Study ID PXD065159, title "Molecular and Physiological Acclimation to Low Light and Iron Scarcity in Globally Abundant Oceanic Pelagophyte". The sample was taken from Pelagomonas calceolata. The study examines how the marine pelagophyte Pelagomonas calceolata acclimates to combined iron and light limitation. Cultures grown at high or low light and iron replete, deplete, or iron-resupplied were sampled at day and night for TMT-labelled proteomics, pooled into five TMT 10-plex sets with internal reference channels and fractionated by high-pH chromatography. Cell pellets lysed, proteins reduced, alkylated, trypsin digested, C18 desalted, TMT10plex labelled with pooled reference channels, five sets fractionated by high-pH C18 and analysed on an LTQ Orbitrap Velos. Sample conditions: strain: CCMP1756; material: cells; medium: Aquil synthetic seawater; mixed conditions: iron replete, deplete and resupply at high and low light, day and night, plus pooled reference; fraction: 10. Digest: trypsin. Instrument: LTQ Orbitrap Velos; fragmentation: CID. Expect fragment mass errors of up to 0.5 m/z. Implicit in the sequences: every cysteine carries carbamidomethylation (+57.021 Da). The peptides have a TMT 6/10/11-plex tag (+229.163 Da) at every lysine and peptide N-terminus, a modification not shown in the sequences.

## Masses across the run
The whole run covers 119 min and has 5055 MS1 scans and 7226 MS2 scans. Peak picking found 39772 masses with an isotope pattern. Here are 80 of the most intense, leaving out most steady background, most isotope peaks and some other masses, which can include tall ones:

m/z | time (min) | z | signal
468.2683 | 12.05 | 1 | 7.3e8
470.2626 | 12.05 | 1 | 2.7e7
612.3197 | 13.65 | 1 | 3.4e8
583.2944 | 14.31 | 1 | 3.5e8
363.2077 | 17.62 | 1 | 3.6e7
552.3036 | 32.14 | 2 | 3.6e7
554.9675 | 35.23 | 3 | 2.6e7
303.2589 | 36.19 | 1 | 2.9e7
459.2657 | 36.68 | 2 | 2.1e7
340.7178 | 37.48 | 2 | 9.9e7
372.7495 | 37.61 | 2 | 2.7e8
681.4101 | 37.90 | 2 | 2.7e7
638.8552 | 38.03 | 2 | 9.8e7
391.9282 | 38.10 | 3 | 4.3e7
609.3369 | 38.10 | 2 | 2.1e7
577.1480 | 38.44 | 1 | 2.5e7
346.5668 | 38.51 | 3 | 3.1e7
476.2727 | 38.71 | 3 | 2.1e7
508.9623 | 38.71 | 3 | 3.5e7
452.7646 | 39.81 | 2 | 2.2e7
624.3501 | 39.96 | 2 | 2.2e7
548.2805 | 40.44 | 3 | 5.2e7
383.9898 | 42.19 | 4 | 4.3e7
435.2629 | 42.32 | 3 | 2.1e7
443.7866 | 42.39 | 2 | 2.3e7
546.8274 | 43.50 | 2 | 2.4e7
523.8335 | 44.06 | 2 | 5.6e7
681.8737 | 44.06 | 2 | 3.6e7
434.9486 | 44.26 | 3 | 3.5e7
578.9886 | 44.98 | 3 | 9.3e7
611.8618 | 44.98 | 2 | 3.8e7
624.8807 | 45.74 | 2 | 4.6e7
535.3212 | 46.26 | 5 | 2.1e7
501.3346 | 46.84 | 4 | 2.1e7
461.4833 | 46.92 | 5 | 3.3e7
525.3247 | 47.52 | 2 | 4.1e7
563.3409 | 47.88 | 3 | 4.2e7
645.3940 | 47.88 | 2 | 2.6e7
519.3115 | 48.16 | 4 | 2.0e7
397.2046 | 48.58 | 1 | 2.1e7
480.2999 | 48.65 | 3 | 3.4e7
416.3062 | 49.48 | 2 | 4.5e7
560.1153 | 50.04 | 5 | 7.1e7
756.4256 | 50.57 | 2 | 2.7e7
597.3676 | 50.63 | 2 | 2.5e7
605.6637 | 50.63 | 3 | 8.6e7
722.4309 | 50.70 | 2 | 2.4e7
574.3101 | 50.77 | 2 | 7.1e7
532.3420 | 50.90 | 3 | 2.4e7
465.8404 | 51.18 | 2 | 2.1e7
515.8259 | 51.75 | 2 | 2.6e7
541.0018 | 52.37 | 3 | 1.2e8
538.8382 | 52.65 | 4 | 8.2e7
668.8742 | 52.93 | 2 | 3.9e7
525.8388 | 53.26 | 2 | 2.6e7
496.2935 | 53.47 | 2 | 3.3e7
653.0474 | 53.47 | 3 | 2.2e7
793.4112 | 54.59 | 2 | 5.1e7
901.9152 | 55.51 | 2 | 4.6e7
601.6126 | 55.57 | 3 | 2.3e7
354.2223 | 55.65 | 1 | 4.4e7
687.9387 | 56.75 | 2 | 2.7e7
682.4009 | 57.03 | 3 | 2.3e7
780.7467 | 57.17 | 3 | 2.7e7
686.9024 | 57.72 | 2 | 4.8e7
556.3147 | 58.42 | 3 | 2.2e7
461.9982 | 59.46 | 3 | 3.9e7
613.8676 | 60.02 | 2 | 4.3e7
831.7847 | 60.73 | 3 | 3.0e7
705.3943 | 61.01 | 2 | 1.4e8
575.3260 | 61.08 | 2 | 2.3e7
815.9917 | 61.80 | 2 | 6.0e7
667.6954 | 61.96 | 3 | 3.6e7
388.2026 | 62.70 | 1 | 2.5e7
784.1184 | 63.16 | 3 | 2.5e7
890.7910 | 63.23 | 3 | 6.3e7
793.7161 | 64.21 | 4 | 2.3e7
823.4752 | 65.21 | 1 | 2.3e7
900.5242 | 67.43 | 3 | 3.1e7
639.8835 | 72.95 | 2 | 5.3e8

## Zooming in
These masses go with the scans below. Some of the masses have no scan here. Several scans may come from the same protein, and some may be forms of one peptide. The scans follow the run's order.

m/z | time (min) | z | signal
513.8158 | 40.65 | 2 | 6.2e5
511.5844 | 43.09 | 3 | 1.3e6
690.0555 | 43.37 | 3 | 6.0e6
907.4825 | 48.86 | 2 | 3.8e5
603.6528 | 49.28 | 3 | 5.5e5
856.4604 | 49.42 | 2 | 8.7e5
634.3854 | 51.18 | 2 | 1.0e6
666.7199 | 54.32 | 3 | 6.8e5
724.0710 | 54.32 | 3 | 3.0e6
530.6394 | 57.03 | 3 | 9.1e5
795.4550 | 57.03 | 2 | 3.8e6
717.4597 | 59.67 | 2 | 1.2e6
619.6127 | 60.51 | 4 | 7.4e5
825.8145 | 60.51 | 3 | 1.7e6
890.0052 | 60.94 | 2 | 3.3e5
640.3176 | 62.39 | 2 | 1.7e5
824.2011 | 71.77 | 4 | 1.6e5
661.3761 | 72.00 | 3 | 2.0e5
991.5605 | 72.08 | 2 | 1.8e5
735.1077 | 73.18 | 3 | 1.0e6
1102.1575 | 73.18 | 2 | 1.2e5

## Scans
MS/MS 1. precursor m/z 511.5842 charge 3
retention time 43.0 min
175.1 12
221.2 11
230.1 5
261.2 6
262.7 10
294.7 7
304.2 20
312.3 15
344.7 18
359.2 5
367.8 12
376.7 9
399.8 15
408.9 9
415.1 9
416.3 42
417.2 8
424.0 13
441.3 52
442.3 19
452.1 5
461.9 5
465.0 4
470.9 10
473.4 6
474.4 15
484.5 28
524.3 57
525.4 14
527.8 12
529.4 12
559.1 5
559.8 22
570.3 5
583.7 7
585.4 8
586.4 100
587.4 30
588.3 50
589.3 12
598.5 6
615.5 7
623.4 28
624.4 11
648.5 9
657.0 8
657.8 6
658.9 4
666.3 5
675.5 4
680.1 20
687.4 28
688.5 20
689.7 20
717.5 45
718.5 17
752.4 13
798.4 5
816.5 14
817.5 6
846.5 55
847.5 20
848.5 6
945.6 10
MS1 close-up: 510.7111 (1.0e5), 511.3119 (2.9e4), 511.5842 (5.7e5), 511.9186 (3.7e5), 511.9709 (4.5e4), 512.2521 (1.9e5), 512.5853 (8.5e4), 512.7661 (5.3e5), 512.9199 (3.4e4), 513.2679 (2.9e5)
Match: ADLGMEVM(ox)HER, probability 99%
Peak labels: y1 175.1, y2 304.2, y3 441.3, y3++ 221.2, y4 588.3, y4++ 294.7, y5 687.4, y6 816.5, y6++ 408.9, y7++ 474.4, b2 416.3, b3 529.4, b4 586.4, b5 717.5, b5++ 359.2, b6 846.5, b6++ 424.0, b7 945.6, b7++ 473.4, b9++ 615.5, b10++ 680.1, y4-H2O 570.3, y6-H2O 798.4, y6-H2O++ 399.8, b2 M+1 417.2, y3 M+1 442.3, b4 M+1 587.4, y4 M+1 589.3, b5 M+1 718.5, y6 M+1 817.5, b6 M+1 847.5

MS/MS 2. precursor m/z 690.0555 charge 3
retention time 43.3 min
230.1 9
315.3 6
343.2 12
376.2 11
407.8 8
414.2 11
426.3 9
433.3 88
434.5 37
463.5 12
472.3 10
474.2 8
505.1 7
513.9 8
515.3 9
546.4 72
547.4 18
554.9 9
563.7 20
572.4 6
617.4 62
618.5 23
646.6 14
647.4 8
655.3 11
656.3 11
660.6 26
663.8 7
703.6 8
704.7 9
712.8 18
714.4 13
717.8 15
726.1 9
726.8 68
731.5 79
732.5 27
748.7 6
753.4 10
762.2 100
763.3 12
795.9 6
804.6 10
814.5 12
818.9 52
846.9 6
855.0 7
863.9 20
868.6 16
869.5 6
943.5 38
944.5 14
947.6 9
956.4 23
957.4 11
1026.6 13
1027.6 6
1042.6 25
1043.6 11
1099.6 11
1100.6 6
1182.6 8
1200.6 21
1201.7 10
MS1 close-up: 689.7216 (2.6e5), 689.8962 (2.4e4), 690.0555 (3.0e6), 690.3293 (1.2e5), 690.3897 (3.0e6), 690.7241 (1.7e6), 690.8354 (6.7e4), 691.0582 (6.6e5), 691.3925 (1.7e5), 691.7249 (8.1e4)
Match: IATGNQEVGTHNAIGK, probability 99%
Peak labels: y1 376.2, y2 433.3, y3 546.4, y4 617.4, y5 731.5, y6 868.6, y8 1026.6, y8++ 513.9, y9++ 563.7, y15++ 863.9, b1 343.2, b2 414.2, b3 515.3, b4 572.4, b6 814.5, b6++ 407.8, b7 943.5, b8 1042.6, b9 1099.6, b10 1200.6, b12++ 726.8, b13++ 762.2, b14++ 818.9, b15++ 846.9, y5-NH3 714.4, b10-H2O 1182.6, b11-H2O++ 660.6, a1 315.3, y3 M+1 547.4, y4 M+1 618.5, y5 M+1 732.5, y6 M+1 869.5, b7 M+1 944.5, y8 M+1 1027.6, b8 M+1 1043.6, b9 M+1 1100.6, b10 M+1 1201.7

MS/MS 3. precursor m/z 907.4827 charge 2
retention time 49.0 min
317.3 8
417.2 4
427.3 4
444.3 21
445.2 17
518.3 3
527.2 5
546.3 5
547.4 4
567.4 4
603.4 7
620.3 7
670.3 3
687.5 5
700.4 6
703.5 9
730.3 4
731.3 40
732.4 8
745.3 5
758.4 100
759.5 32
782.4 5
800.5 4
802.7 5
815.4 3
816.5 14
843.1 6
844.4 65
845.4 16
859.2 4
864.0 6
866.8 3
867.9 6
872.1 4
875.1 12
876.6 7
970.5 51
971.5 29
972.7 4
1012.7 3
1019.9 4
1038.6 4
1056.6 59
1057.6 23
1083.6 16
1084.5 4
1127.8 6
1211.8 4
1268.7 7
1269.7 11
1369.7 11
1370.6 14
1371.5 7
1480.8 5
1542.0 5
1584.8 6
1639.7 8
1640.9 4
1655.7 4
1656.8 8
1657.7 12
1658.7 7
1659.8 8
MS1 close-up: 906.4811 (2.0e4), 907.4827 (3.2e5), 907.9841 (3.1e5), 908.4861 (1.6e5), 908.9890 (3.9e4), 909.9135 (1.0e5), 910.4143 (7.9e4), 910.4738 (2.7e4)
Match: SQTGQLPDANEGLVR, probability 99%
Peak labels: y4 444.3, y7 758.4, y9 970.5, y10 1083.6, y12 1268.7, y13 1369.7, b1 317.3, b3 546.3, b4 603.4, b5 731.3, b6 844.4, b8 1056.6, b11 1370.6, b14 1639.7, y6-NH3 670.3, y14-NH3 1480.8, b8-H2O 1038.6, a2 417.2, a3 518.3, a5 703.5, a6 816.5, b5 M+1 732.4, y7 M+1 759.5, b6 M+1 845.4, y9 M+1 971.5, b8 M+1 1057.6, y10 M+1 1084.5, b11 M+1 1371.5, b14 M+1 1640.9

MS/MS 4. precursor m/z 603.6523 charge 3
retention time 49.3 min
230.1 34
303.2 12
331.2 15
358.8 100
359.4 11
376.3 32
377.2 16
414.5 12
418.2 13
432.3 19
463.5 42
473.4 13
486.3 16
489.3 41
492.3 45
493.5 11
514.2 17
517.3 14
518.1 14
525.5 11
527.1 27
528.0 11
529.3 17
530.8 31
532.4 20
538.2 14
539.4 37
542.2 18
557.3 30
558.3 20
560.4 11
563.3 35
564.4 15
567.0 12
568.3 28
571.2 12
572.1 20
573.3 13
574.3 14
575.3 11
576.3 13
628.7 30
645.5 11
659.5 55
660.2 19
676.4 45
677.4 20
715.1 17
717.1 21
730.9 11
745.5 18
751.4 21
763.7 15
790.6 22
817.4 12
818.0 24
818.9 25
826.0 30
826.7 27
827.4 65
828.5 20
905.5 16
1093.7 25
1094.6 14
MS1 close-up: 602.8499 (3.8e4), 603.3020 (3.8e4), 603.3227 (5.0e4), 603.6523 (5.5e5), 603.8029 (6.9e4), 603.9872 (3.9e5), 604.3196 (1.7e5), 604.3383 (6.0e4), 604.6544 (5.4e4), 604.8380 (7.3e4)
Match: FDALSTGGDAAAATRR, probability 99%
Peak labels: y2 331.2, y3 432.3, y5 574.3, y6 645.5, y7++ 358.8, y10++ 473.4, y14++ 659.5, y15++ 717.1, b2 492.3, b3 563.3, b4 676.4, b9 1093.7, b15++ 818.0, y4-NH3 486.3, b5-H2O 745.5, b2 M+1 493.5, b3 M+1 564.4, b4 M+1 677.4, b9 M+1 1094.6

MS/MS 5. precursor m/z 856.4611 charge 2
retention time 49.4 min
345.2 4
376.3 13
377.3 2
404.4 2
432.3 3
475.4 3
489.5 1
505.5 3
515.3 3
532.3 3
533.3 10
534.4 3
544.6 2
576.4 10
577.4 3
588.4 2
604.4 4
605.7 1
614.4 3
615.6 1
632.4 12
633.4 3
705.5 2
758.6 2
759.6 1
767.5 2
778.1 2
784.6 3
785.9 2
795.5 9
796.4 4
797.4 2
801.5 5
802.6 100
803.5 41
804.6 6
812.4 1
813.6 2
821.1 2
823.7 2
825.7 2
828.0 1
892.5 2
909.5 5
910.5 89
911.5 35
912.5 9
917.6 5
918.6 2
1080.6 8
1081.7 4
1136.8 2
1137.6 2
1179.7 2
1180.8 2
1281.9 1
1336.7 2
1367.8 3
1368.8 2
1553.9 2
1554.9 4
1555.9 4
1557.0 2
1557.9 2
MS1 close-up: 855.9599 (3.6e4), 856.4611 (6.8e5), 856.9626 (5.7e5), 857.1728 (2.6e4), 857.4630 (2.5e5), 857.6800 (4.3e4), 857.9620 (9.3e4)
Match: DSTVYDPETVK, probability 99%
Peak labels: y1 376.3, y2 475.4, y3 576.4, y4 705.5, y5 802.6, y6 917.6, y7 1080.6, y8 1179.7, y10 1367.8, b1 345.2, b2 432.3, b3 533.3, b4 632.4, b5 795.5, b6 910.5, b10 1336.7, y5-H2O 784.6, b3-H2O 515.3, b4-H2O 614.4, b6-H2O 892.5, a4 604.4, a5 767.5, y1 M+1 377.3, b3 M+1 534.4, y3 M+1 577.4, b4-H2O M+1 615.6, b4 M+1 633.4, b5 M+1 796.4, y5 M+1 803.5, b6 M+1 911.5, y6 M+1 918.6, y7 M+1 1081.7, y10 M+1 1368.8

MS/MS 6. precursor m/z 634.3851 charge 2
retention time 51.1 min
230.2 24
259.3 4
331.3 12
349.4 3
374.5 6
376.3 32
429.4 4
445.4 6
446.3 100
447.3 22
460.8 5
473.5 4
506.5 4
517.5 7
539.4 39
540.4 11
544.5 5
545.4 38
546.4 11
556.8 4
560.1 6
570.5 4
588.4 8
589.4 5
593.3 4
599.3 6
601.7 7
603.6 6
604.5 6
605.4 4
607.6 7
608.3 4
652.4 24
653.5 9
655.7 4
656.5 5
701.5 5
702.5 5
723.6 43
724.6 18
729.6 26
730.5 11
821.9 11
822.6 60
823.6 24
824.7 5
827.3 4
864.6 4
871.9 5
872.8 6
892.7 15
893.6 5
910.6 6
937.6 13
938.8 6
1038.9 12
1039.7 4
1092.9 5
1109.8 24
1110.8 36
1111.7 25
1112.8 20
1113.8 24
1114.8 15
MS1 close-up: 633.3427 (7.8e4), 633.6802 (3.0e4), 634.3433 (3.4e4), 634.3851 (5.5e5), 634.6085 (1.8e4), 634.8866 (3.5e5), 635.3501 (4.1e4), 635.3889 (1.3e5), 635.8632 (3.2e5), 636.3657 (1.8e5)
Match: TDVALYK, probability 95%
Peak labels: y1 376.3, y2 539.4, y3 652.4, y4 723.6, y5 822.6, y6 937.6, b1 331.3, b2 446.3, b3 545.4, b5 729.6, b6 892.7, a3 517.5, a4 588.4, a6 864.6, b2 M+1 447.3, y2 M+1 540.4, b3 M+1 546.4, y3 M+1 653.5, y4 M+1 724.6, b5 M+1 730.5, y5 M+1 823.6, b6 M+1 893.6, y6 M+1 938.8

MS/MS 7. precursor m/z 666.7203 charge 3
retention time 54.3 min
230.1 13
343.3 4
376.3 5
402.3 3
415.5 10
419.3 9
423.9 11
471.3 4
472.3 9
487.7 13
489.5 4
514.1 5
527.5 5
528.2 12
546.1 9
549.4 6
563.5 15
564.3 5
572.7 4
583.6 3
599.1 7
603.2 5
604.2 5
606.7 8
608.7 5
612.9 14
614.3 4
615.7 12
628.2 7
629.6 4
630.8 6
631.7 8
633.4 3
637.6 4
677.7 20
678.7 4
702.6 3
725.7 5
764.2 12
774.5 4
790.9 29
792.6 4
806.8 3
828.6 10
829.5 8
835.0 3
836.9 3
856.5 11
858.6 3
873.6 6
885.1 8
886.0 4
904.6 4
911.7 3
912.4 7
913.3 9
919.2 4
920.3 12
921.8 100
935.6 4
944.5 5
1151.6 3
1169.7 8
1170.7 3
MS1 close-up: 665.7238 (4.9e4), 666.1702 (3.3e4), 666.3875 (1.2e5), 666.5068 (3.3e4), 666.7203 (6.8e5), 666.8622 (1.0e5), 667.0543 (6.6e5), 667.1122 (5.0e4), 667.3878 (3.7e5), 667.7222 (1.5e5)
Match: LEKPQAVEPEMLR, probability 99%
Peak labels: y3 419.3, y6 774.5, y7 873.6, y8 944.5, y10 1169.7, y11++ 764.2, y12++ 828.6, b1 343.3, b2 472.3, b3++ 415.5, b6++ 563.5, b7++ 612.9, b8++ 677.7, b10++ 790.9, y3-NH3 402.3, b5++ or y9-H2O++ 528.2, y10 M+1 1170.7

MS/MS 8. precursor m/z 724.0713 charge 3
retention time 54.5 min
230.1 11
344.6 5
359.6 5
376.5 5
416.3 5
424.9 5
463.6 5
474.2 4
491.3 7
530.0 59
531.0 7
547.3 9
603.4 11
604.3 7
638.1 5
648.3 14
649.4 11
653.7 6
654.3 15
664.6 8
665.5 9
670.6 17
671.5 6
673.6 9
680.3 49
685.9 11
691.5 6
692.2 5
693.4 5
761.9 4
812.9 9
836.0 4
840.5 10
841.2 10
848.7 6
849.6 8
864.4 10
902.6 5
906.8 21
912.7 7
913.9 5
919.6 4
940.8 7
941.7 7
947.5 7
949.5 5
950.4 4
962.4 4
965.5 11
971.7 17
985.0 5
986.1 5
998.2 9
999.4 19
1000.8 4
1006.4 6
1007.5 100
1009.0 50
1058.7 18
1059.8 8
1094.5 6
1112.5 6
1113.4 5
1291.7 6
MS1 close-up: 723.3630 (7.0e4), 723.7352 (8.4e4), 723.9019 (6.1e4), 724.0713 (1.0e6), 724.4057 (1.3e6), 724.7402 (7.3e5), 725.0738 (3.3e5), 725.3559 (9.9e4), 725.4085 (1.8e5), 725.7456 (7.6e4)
Match: EGMTSETFPLKKD, probability 99%
Peak labels: y2 491.3, y3 848.7, y3++ 424.9, y5 1058.7, y5++ 530.0, y6++ 603.4, y7++ 654.3, y9++ 761.9, y10++ 812.9, y12++ 906.8, b2 416.3, b3 547.3, b4 648.3, b6 864.4, b7 965.5, b8 1112.5, b11++ 840.5, b7-H2O 947.5, b8-H2O 1094.5, y5 M+1 1059.8, b8 M+1 1113.4

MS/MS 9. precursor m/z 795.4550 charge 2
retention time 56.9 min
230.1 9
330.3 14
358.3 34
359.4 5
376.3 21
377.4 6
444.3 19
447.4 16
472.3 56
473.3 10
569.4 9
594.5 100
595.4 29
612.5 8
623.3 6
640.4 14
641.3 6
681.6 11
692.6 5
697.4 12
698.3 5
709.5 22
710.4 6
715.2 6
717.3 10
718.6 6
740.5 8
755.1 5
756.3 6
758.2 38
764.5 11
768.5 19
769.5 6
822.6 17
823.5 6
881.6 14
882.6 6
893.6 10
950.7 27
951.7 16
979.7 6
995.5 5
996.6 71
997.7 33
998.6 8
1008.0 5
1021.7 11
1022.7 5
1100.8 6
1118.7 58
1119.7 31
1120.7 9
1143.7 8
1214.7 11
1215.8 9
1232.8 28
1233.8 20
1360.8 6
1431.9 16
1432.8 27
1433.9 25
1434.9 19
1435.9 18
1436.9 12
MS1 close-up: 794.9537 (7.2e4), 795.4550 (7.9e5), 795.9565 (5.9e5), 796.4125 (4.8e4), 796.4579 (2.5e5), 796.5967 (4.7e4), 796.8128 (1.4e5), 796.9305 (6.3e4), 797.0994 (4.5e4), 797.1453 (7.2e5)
Match: QNPAGALDFAK, probability 99%
Peak labels: y1 376.3, y2 447.4, y3 594.5, y4 709.5, y5 822.6, y6 893.6, y7 950.7, y8 1021.7, y9 1118.7, y10 1232.8, b1 358.3, b2 472.3, b3 569.4, b4 640.4, b5 697.4, b6 768.5, b7 881.6, b8 996.6, b9 1143.7, b10 1214.7, y4-NH3 692.6, y9-H2O 1100.8, b4-NH3 623.3, b8-NH3 979.7, a1 330.3, a2 444.3, a4 612.5, a6 740.5, y1 M+1 377.4, b2 M+1 473.3, y3 M+1 595.4, b4 M+1 641.3, b5 M+1 698.3, y4 M+1 710.4, b6 M+1 769.5, y5 M+1 823.5, b7 M+1 882.6, y7 M+1 951.7, b8 M+1 997.7, y8 M+1 1022.7, y9 M+1 1119.7, y10 M+1 1233.8

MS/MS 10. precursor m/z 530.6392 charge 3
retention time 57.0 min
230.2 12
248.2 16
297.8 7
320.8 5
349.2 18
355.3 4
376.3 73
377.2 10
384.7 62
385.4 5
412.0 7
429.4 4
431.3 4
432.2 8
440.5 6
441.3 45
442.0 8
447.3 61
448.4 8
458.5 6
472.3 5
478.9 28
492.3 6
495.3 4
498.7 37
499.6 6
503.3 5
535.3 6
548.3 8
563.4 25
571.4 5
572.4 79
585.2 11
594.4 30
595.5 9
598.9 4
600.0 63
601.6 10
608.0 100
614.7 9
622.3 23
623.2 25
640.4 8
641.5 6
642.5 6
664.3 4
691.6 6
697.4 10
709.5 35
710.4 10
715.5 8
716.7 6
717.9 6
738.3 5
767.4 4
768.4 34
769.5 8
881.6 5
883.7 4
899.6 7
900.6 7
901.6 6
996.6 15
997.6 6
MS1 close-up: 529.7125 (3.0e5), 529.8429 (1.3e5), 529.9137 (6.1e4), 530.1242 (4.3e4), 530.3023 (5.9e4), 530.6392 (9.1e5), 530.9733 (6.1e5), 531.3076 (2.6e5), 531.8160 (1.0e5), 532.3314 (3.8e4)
The same neutral mass as scan 9, in a different charge state and at about the same time. The peaks in common include scan 9's b5, b6, b7, b8, y1, y2, y3 and y4.
Match: QNPAGALDFAK, probability 99%
Peak labels: y1 376.3, y2 447.3, y3 594.4, y3++ 297.8, y4 709.5, y4++ 355.3, b2 472.3, b4 640.4, b5 697.4, b5++ 349.2, b6 768.4, b6++ 384.7, b7 881.6, b7++ 441.3, b8 996.6, b8++ 498.7, b9++ 572.4, b10++ 608.0, y2-H2O 429.4, b4-H2O 622.3, b7-H2O++ 432.2, b9-H2O++ 563.4, b10-H2O++ 598.9, y1 M+1 377.2, y2 M+1 448.4, y3 M+1 595.5, y4 M+1 710.4, b6 M+1 769.5, b8 M+1 997.6

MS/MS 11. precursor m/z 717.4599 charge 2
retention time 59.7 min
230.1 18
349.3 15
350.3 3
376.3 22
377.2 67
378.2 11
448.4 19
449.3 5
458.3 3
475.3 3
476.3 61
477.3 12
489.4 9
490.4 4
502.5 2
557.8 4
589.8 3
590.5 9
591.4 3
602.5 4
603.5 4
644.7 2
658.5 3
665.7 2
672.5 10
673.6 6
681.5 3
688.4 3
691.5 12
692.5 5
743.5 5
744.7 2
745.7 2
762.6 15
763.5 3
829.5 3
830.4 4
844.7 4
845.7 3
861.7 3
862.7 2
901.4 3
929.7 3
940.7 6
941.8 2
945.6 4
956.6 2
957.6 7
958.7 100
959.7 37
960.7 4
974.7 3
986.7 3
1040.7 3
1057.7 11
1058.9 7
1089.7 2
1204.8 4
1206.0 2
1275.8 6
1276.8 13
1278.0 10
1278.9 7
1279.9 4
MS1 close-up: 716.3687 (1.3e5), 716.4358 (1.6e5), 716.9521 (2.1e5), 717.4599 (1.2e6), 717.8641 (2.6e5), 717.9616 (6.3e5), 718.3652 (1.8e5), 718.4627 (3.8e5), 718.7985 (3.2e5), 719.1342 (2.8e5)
Match: FVPVATTIK, probability 99%
Peak labels: y1 376.3, y2 489.4, y3 590.5, y4 691.5, y5 762.6, y6 861.7, y7 958.7, y8 1057.7, b1 377.2, b2 476.3, b4 672.5, b5 743.5, b7 945.6, y7-H2O 940.7, b2-H2O 458.3, a1 349.3, a2 448.4, b1 M+1 378.2, b2 M+1 477.3, y2 M+1 490.4, y3 M+1 591.4, y4 M+1 692.5, b5 M+1 744.7, y5 M+1 763.5, y6 M+1 862.7, y7-H2O M+1 941.8, y7 M+1 959.7, y8 M+1 1058.9

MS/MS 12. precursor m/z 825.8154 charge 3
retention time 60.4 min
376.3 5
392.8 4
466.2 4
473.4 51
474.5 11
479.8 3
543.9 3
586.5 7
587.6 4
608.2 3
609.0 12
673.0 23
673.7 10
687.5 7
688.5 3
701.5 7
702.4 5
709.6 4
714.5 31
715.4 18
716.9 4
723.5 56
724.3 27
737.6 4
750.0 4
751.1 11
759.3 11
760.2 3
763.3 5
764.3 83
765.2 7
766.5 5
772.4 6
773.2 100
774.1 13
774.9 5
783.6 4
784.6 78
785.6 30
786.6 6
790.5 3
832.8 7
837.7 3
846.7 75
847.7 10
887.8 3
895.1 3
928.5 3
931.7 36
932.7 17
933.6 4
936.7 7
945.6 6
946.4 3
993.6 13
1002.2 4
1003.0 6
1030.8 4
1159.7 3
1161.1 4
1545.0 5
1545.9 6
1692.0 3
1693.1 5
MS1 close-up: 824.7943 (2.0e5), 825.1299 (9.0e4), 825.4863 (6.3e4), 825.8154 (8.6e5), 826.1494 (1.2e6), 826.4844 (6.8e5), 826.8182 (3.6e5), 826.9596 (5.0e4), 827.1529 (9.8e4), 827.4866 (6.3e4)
Match: KLEEQEETVFPTLPK, probability 99%
Peak labels: y1 376.3, y2 473.4, y3 586.5, y4 687.5, y5 784.6, y5++ 392.8, y6 931.7, y7 1030.8, y11++ 759.3, b5++ 543.9, b7++ 673.0, b8++ 723.5, b9 1545.0, b9++ 773.2, b10 1692.0, b10++ 846.7, b11++ 895.1, b13++ 1002.2, y5-H2O 766.5, b8-H2O++ 714.5, b9-H2O++ 764.3, b10-H2O++ 837.7, y2 M+1 474.5, y4 M+1 688.5, y5 M+1 785.6, y6 M+1 932.7

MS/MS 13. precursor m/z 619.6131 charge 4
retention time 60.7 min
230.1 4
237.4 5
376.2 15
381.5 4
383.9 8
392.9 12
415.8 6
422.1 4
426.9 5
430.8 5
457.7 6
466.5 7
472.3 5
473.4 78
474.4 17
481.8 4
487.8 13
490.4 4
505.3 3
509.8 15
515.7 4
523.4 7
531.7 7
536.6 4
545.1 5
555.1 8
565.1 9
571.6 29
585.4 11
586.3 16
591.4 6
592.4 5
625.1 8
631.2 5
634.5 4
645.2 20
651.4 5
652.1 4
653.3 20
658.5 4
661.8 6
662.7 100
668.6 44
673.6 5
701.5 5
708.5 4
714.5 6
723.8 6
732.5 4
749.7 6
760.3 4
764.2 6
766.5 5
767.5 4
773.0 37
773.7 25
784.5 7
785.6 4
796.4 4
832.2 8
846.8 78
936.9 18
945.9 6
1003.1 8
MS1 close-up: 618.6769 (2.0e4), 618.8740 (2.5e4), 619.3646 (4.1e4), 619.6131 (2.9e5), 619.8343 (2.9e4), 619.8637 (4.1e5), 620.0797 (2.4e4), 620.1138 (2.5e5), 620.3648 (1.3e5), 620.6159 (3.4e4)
The same neutral mass as scan 12, in a different charge state and at about the same time. Shared peaks include scan 12's b9++, b10++, y1, y2, y3, y5 and y5++.
Match: KLEEQEETVFPTLPK, probability 99%
Peak labels: y1 376.2, y2 473.4, y3 586.3, y5 784.5, y5++ 392.9, b9++ 773.0, b10++ 846.8, y5-H2O 766.5, y2 M+1 474.4, y5 M+1 785.6

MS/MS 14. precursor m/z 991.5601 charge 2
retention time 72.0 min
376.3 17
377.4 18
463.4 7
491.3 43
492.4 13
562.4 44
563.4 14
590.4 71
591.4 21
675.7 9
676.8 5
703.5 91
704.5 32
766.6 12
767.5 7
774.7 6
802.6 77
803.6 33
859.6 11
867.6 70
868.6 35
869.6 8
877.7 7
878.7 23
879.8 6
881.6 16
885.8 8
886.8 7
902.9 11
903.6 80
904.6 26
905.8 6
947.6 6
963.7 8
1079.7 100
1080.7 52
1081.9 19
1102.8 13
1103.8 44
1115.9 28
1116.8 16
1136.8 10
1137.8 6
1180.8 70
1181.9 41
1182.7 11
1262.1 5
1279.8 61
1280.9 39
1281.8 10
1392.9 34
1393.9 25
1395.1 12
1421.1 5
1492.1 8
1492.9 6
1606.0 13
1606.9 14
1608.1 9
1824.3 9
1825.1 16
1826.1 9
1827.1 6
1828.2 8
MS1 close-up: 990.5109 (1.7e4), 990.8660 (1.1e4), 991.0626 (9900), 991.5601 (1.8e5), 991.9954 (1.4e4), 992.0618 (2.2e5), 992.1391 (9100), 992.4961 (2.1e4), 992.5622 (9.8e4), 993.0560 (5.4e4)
Match: FNVIVTPDTGFWK, probability 99%
Peak labels: y1 376.3, y4 766.6, y5 867.6, y7 1079.7, y8 1180.8, y9 1279.8, y10 1392.9, y11 1492.1, y12 1606.0, b1 377.4, b2 491.3, b3 590.4, b4 703.5, b5 802.6, b6 903.6, b11 1421.1, b12 1606.9, a2 463.4, a5 774.7, y2 or a3 562.4, b2 M+1 492.4, b3 M+1 591.4, b4 M+1 704.5, y4 M+1 767.5, b5 M+1 803.6, y5 M+1 868.6, b6 M+1 904.6, y7 M+1 1080.7, y8 M+1 1181.9, y9 M+1 1280.9, y10 M+1 1393.9, y11 M+1 1492.9, b12 M+1 1608.1

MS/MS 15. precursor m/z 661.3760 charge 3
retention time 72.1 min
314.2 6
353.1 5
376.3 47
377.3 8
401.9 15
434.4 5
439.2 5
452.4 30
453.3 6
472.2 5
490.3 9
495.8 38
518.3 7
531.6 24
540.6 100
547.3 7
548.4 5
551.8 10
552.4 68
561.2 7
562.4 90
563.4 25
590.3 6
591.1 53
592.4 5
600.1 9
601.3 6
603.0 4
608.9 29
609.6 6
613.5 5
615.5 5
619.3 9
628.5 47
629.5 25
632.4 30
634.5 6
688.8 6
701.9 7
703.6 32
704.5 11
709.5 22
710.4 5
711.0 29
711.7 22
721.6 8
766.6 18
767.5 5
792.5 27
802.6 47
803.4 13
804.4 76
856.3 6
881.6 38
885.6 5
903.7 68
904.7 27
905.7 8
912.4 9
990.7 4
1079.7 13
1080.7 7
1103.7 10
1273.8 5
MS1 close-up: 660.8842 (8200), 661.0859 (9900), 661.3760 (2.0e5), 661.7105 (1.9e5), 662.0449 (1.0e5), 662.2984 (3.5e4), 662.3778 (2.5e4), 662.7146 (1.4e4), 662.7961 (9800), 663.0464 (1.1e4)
Same neutral mass as scan 14, in a different charge state and at about the same time. Shared peaks include scan 14's b4, b5, b6, y1, y4 and y7.
Match: FNVIVTPDTGFWK, probability 99%
Peak labels: y1 376.3, y2 562.4, y3 709.5, y4 766.6, y5++ 434.4, y7 1079.7, y7++ 540.6, y8++ 591.1, b4 703.6, b5 802.6, b5++ 401.9, b6 903.7, b6++ 452.4, b9++ 608.9, b10 1273.8, b11++ 711.0, b12++ 804.4, y7-H2O++ 531.6, b6-H2O 885.6, b9-H2O++ 600.1, b10-H2O++ 628.5, y2 M+1 563.4, b4 M+1 704.5, y3 M+1 710.4, y4 M+1 767.5, b5 M+1 803.4, b6 M+1 904.7, y7 M+1 1080.7

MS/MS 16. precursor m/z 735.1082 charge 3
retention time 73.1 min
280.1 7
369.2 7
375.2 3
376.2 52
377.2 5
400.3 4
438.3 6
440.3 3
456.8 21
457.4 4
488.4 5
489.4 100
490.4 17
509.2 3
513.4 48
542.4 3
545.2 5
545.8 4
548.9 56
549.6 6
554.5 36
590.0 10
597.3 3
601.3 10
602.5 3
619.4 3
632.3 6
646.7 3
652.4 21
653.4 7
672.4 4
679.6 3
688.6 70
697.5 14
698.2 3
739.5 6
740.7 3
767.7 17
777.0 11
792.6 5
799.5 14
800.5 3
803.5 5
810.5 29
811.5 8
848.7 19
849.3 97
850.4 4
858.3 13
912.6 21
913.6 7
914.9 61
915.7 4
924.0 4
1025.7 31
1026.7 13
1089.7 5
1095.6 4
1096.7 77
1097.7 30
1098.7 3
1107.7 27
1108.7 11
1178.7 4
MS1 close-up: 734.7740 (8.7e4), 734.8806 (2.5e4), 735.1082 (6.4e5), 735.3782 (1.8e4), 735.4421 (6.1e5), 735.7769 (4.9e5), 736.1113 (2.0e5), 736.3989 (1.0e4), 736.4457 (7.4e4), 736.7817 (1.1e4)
Match: AQLAEGLLAPSIASYLK, probability 99%
Peak labels: y1 376.2, y2 489.4, y3 652.4, y4 739.5, y5 810.5, y8 1107.7, y8++ 554.5, y9 1178.7, y9++ 590.0, b3 542.4, b6 799.5, b7 912.6, b7++ 456.8, b8 1025.7, b8++ 513.4, b9 1096.7, b9++ 548.9, b12++ 697.5, b15++ 858.3, b16++ 914.9, y8-H2O 1089.7, b12-H2O++ 688.6, b14-H2O++ 767.7, b15-H2O++ 849.3, y1 M+1 377.2, y2 M+1 490.4, y3 M+1 653.4, b6 M+1 800.5, y5 M+1 811.5, b7 M+1 913.6, b8 M+1 1026.7, b9 M+1 1097.7, y8 M+1 1108.7

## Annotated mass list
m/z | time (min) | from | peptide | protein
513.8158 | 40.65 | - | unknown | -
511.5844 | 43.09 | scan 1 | ADLGMEVM(ox)HER | psbA
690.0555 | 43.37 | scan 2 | IATGNQEVGTHNAIGK | Clathrin heavy chain (A0A8J2SD23)
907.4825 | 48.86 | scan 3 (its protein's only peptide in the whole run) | SQTGQLPDANEGLVR | Tudor domain-containing protein (A0A8J2SDB2) (rests on one peptide)
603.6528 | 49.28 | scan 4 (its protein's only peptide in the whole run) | FDALSTGGDAAAATRR | rRNA biogenesis protein RRP36 (A0A8J2STI2) (rests on one peptide)
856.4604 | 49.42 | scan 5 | DSTVYDPETVK | Clathrin heavy chain (A0A8J2SD23)
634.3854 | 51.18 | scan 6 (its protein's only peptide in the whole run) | TDVALYK | EGF-like domain-containing protein (A0A7S4E8E0) (rests on one peptide)
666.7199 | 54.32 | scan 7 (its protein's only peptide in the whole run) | LEKPQAVEPEMLR | Pyruvate kinase (A0A7S4E471) (rests on one peptide)
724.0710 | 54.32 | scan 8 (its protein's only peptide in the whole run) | EGMTSETFPLKKD | Proteasome subunit beta (A0A7S4A4Q2) (rests on one peptide)
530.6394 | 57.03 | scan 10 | QNPAGALDFAK | Clathrin heavy chain (A0A8J2SD23)
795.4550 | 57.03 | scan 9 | QNPAGALDFAK | Clathrin heavy chain (A0A8J2SD23)
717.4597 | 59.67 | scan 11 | FVPVATTIK | 26S proteasome regulatory subunit RPN2 C-terminal domain-containing protein (A0A8J2X3T0)
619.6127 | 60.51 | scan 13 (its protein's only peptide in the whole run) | KLEEQEETVFPTLPK | 30S ribosomal protein S2, chloroplastic (A0A7S4E367) (rests on one peptide)
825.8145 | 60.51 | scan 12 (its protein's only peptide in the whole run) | KLEEQEETVFPTLPK | 30S ribosomal protein S2, chloroplastic (A0A7S4E367) (rests on one peptide)
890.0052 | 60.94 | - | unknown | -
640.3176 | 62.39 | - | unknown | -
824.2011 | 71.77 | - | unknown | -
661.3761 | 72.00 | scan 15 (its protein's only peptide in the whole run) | FNVIVTPDTGFWK | UBC core domain-containing protein (A0A7S4A5T5) (rests on one peptide)
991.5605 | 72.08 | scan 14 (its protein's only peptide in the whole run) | FNVIVTPDTGFWK | UBC core domain-containing protein (A0A7S4A5T5) (rests on one peptide)
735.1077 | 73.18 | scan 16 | AQLAEGLLAPSIASYLK | Clathrin heavy chain (A0A8J2SD23)
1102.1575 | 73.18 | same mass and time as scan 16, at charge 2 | AQLAEGLLAPSIASYLK | Clathrin heavy chain (A0A8J2SD23)

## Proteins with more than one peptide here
- Scans 2, 5, 9, 10 and 16: 4 peptides of Clathrin heavy chain (PECAL_2P25400, A0A8J2SD23). These scans cover residues 528-538, 757-767, 873-888 and 1145-1161 of its 1733 residues.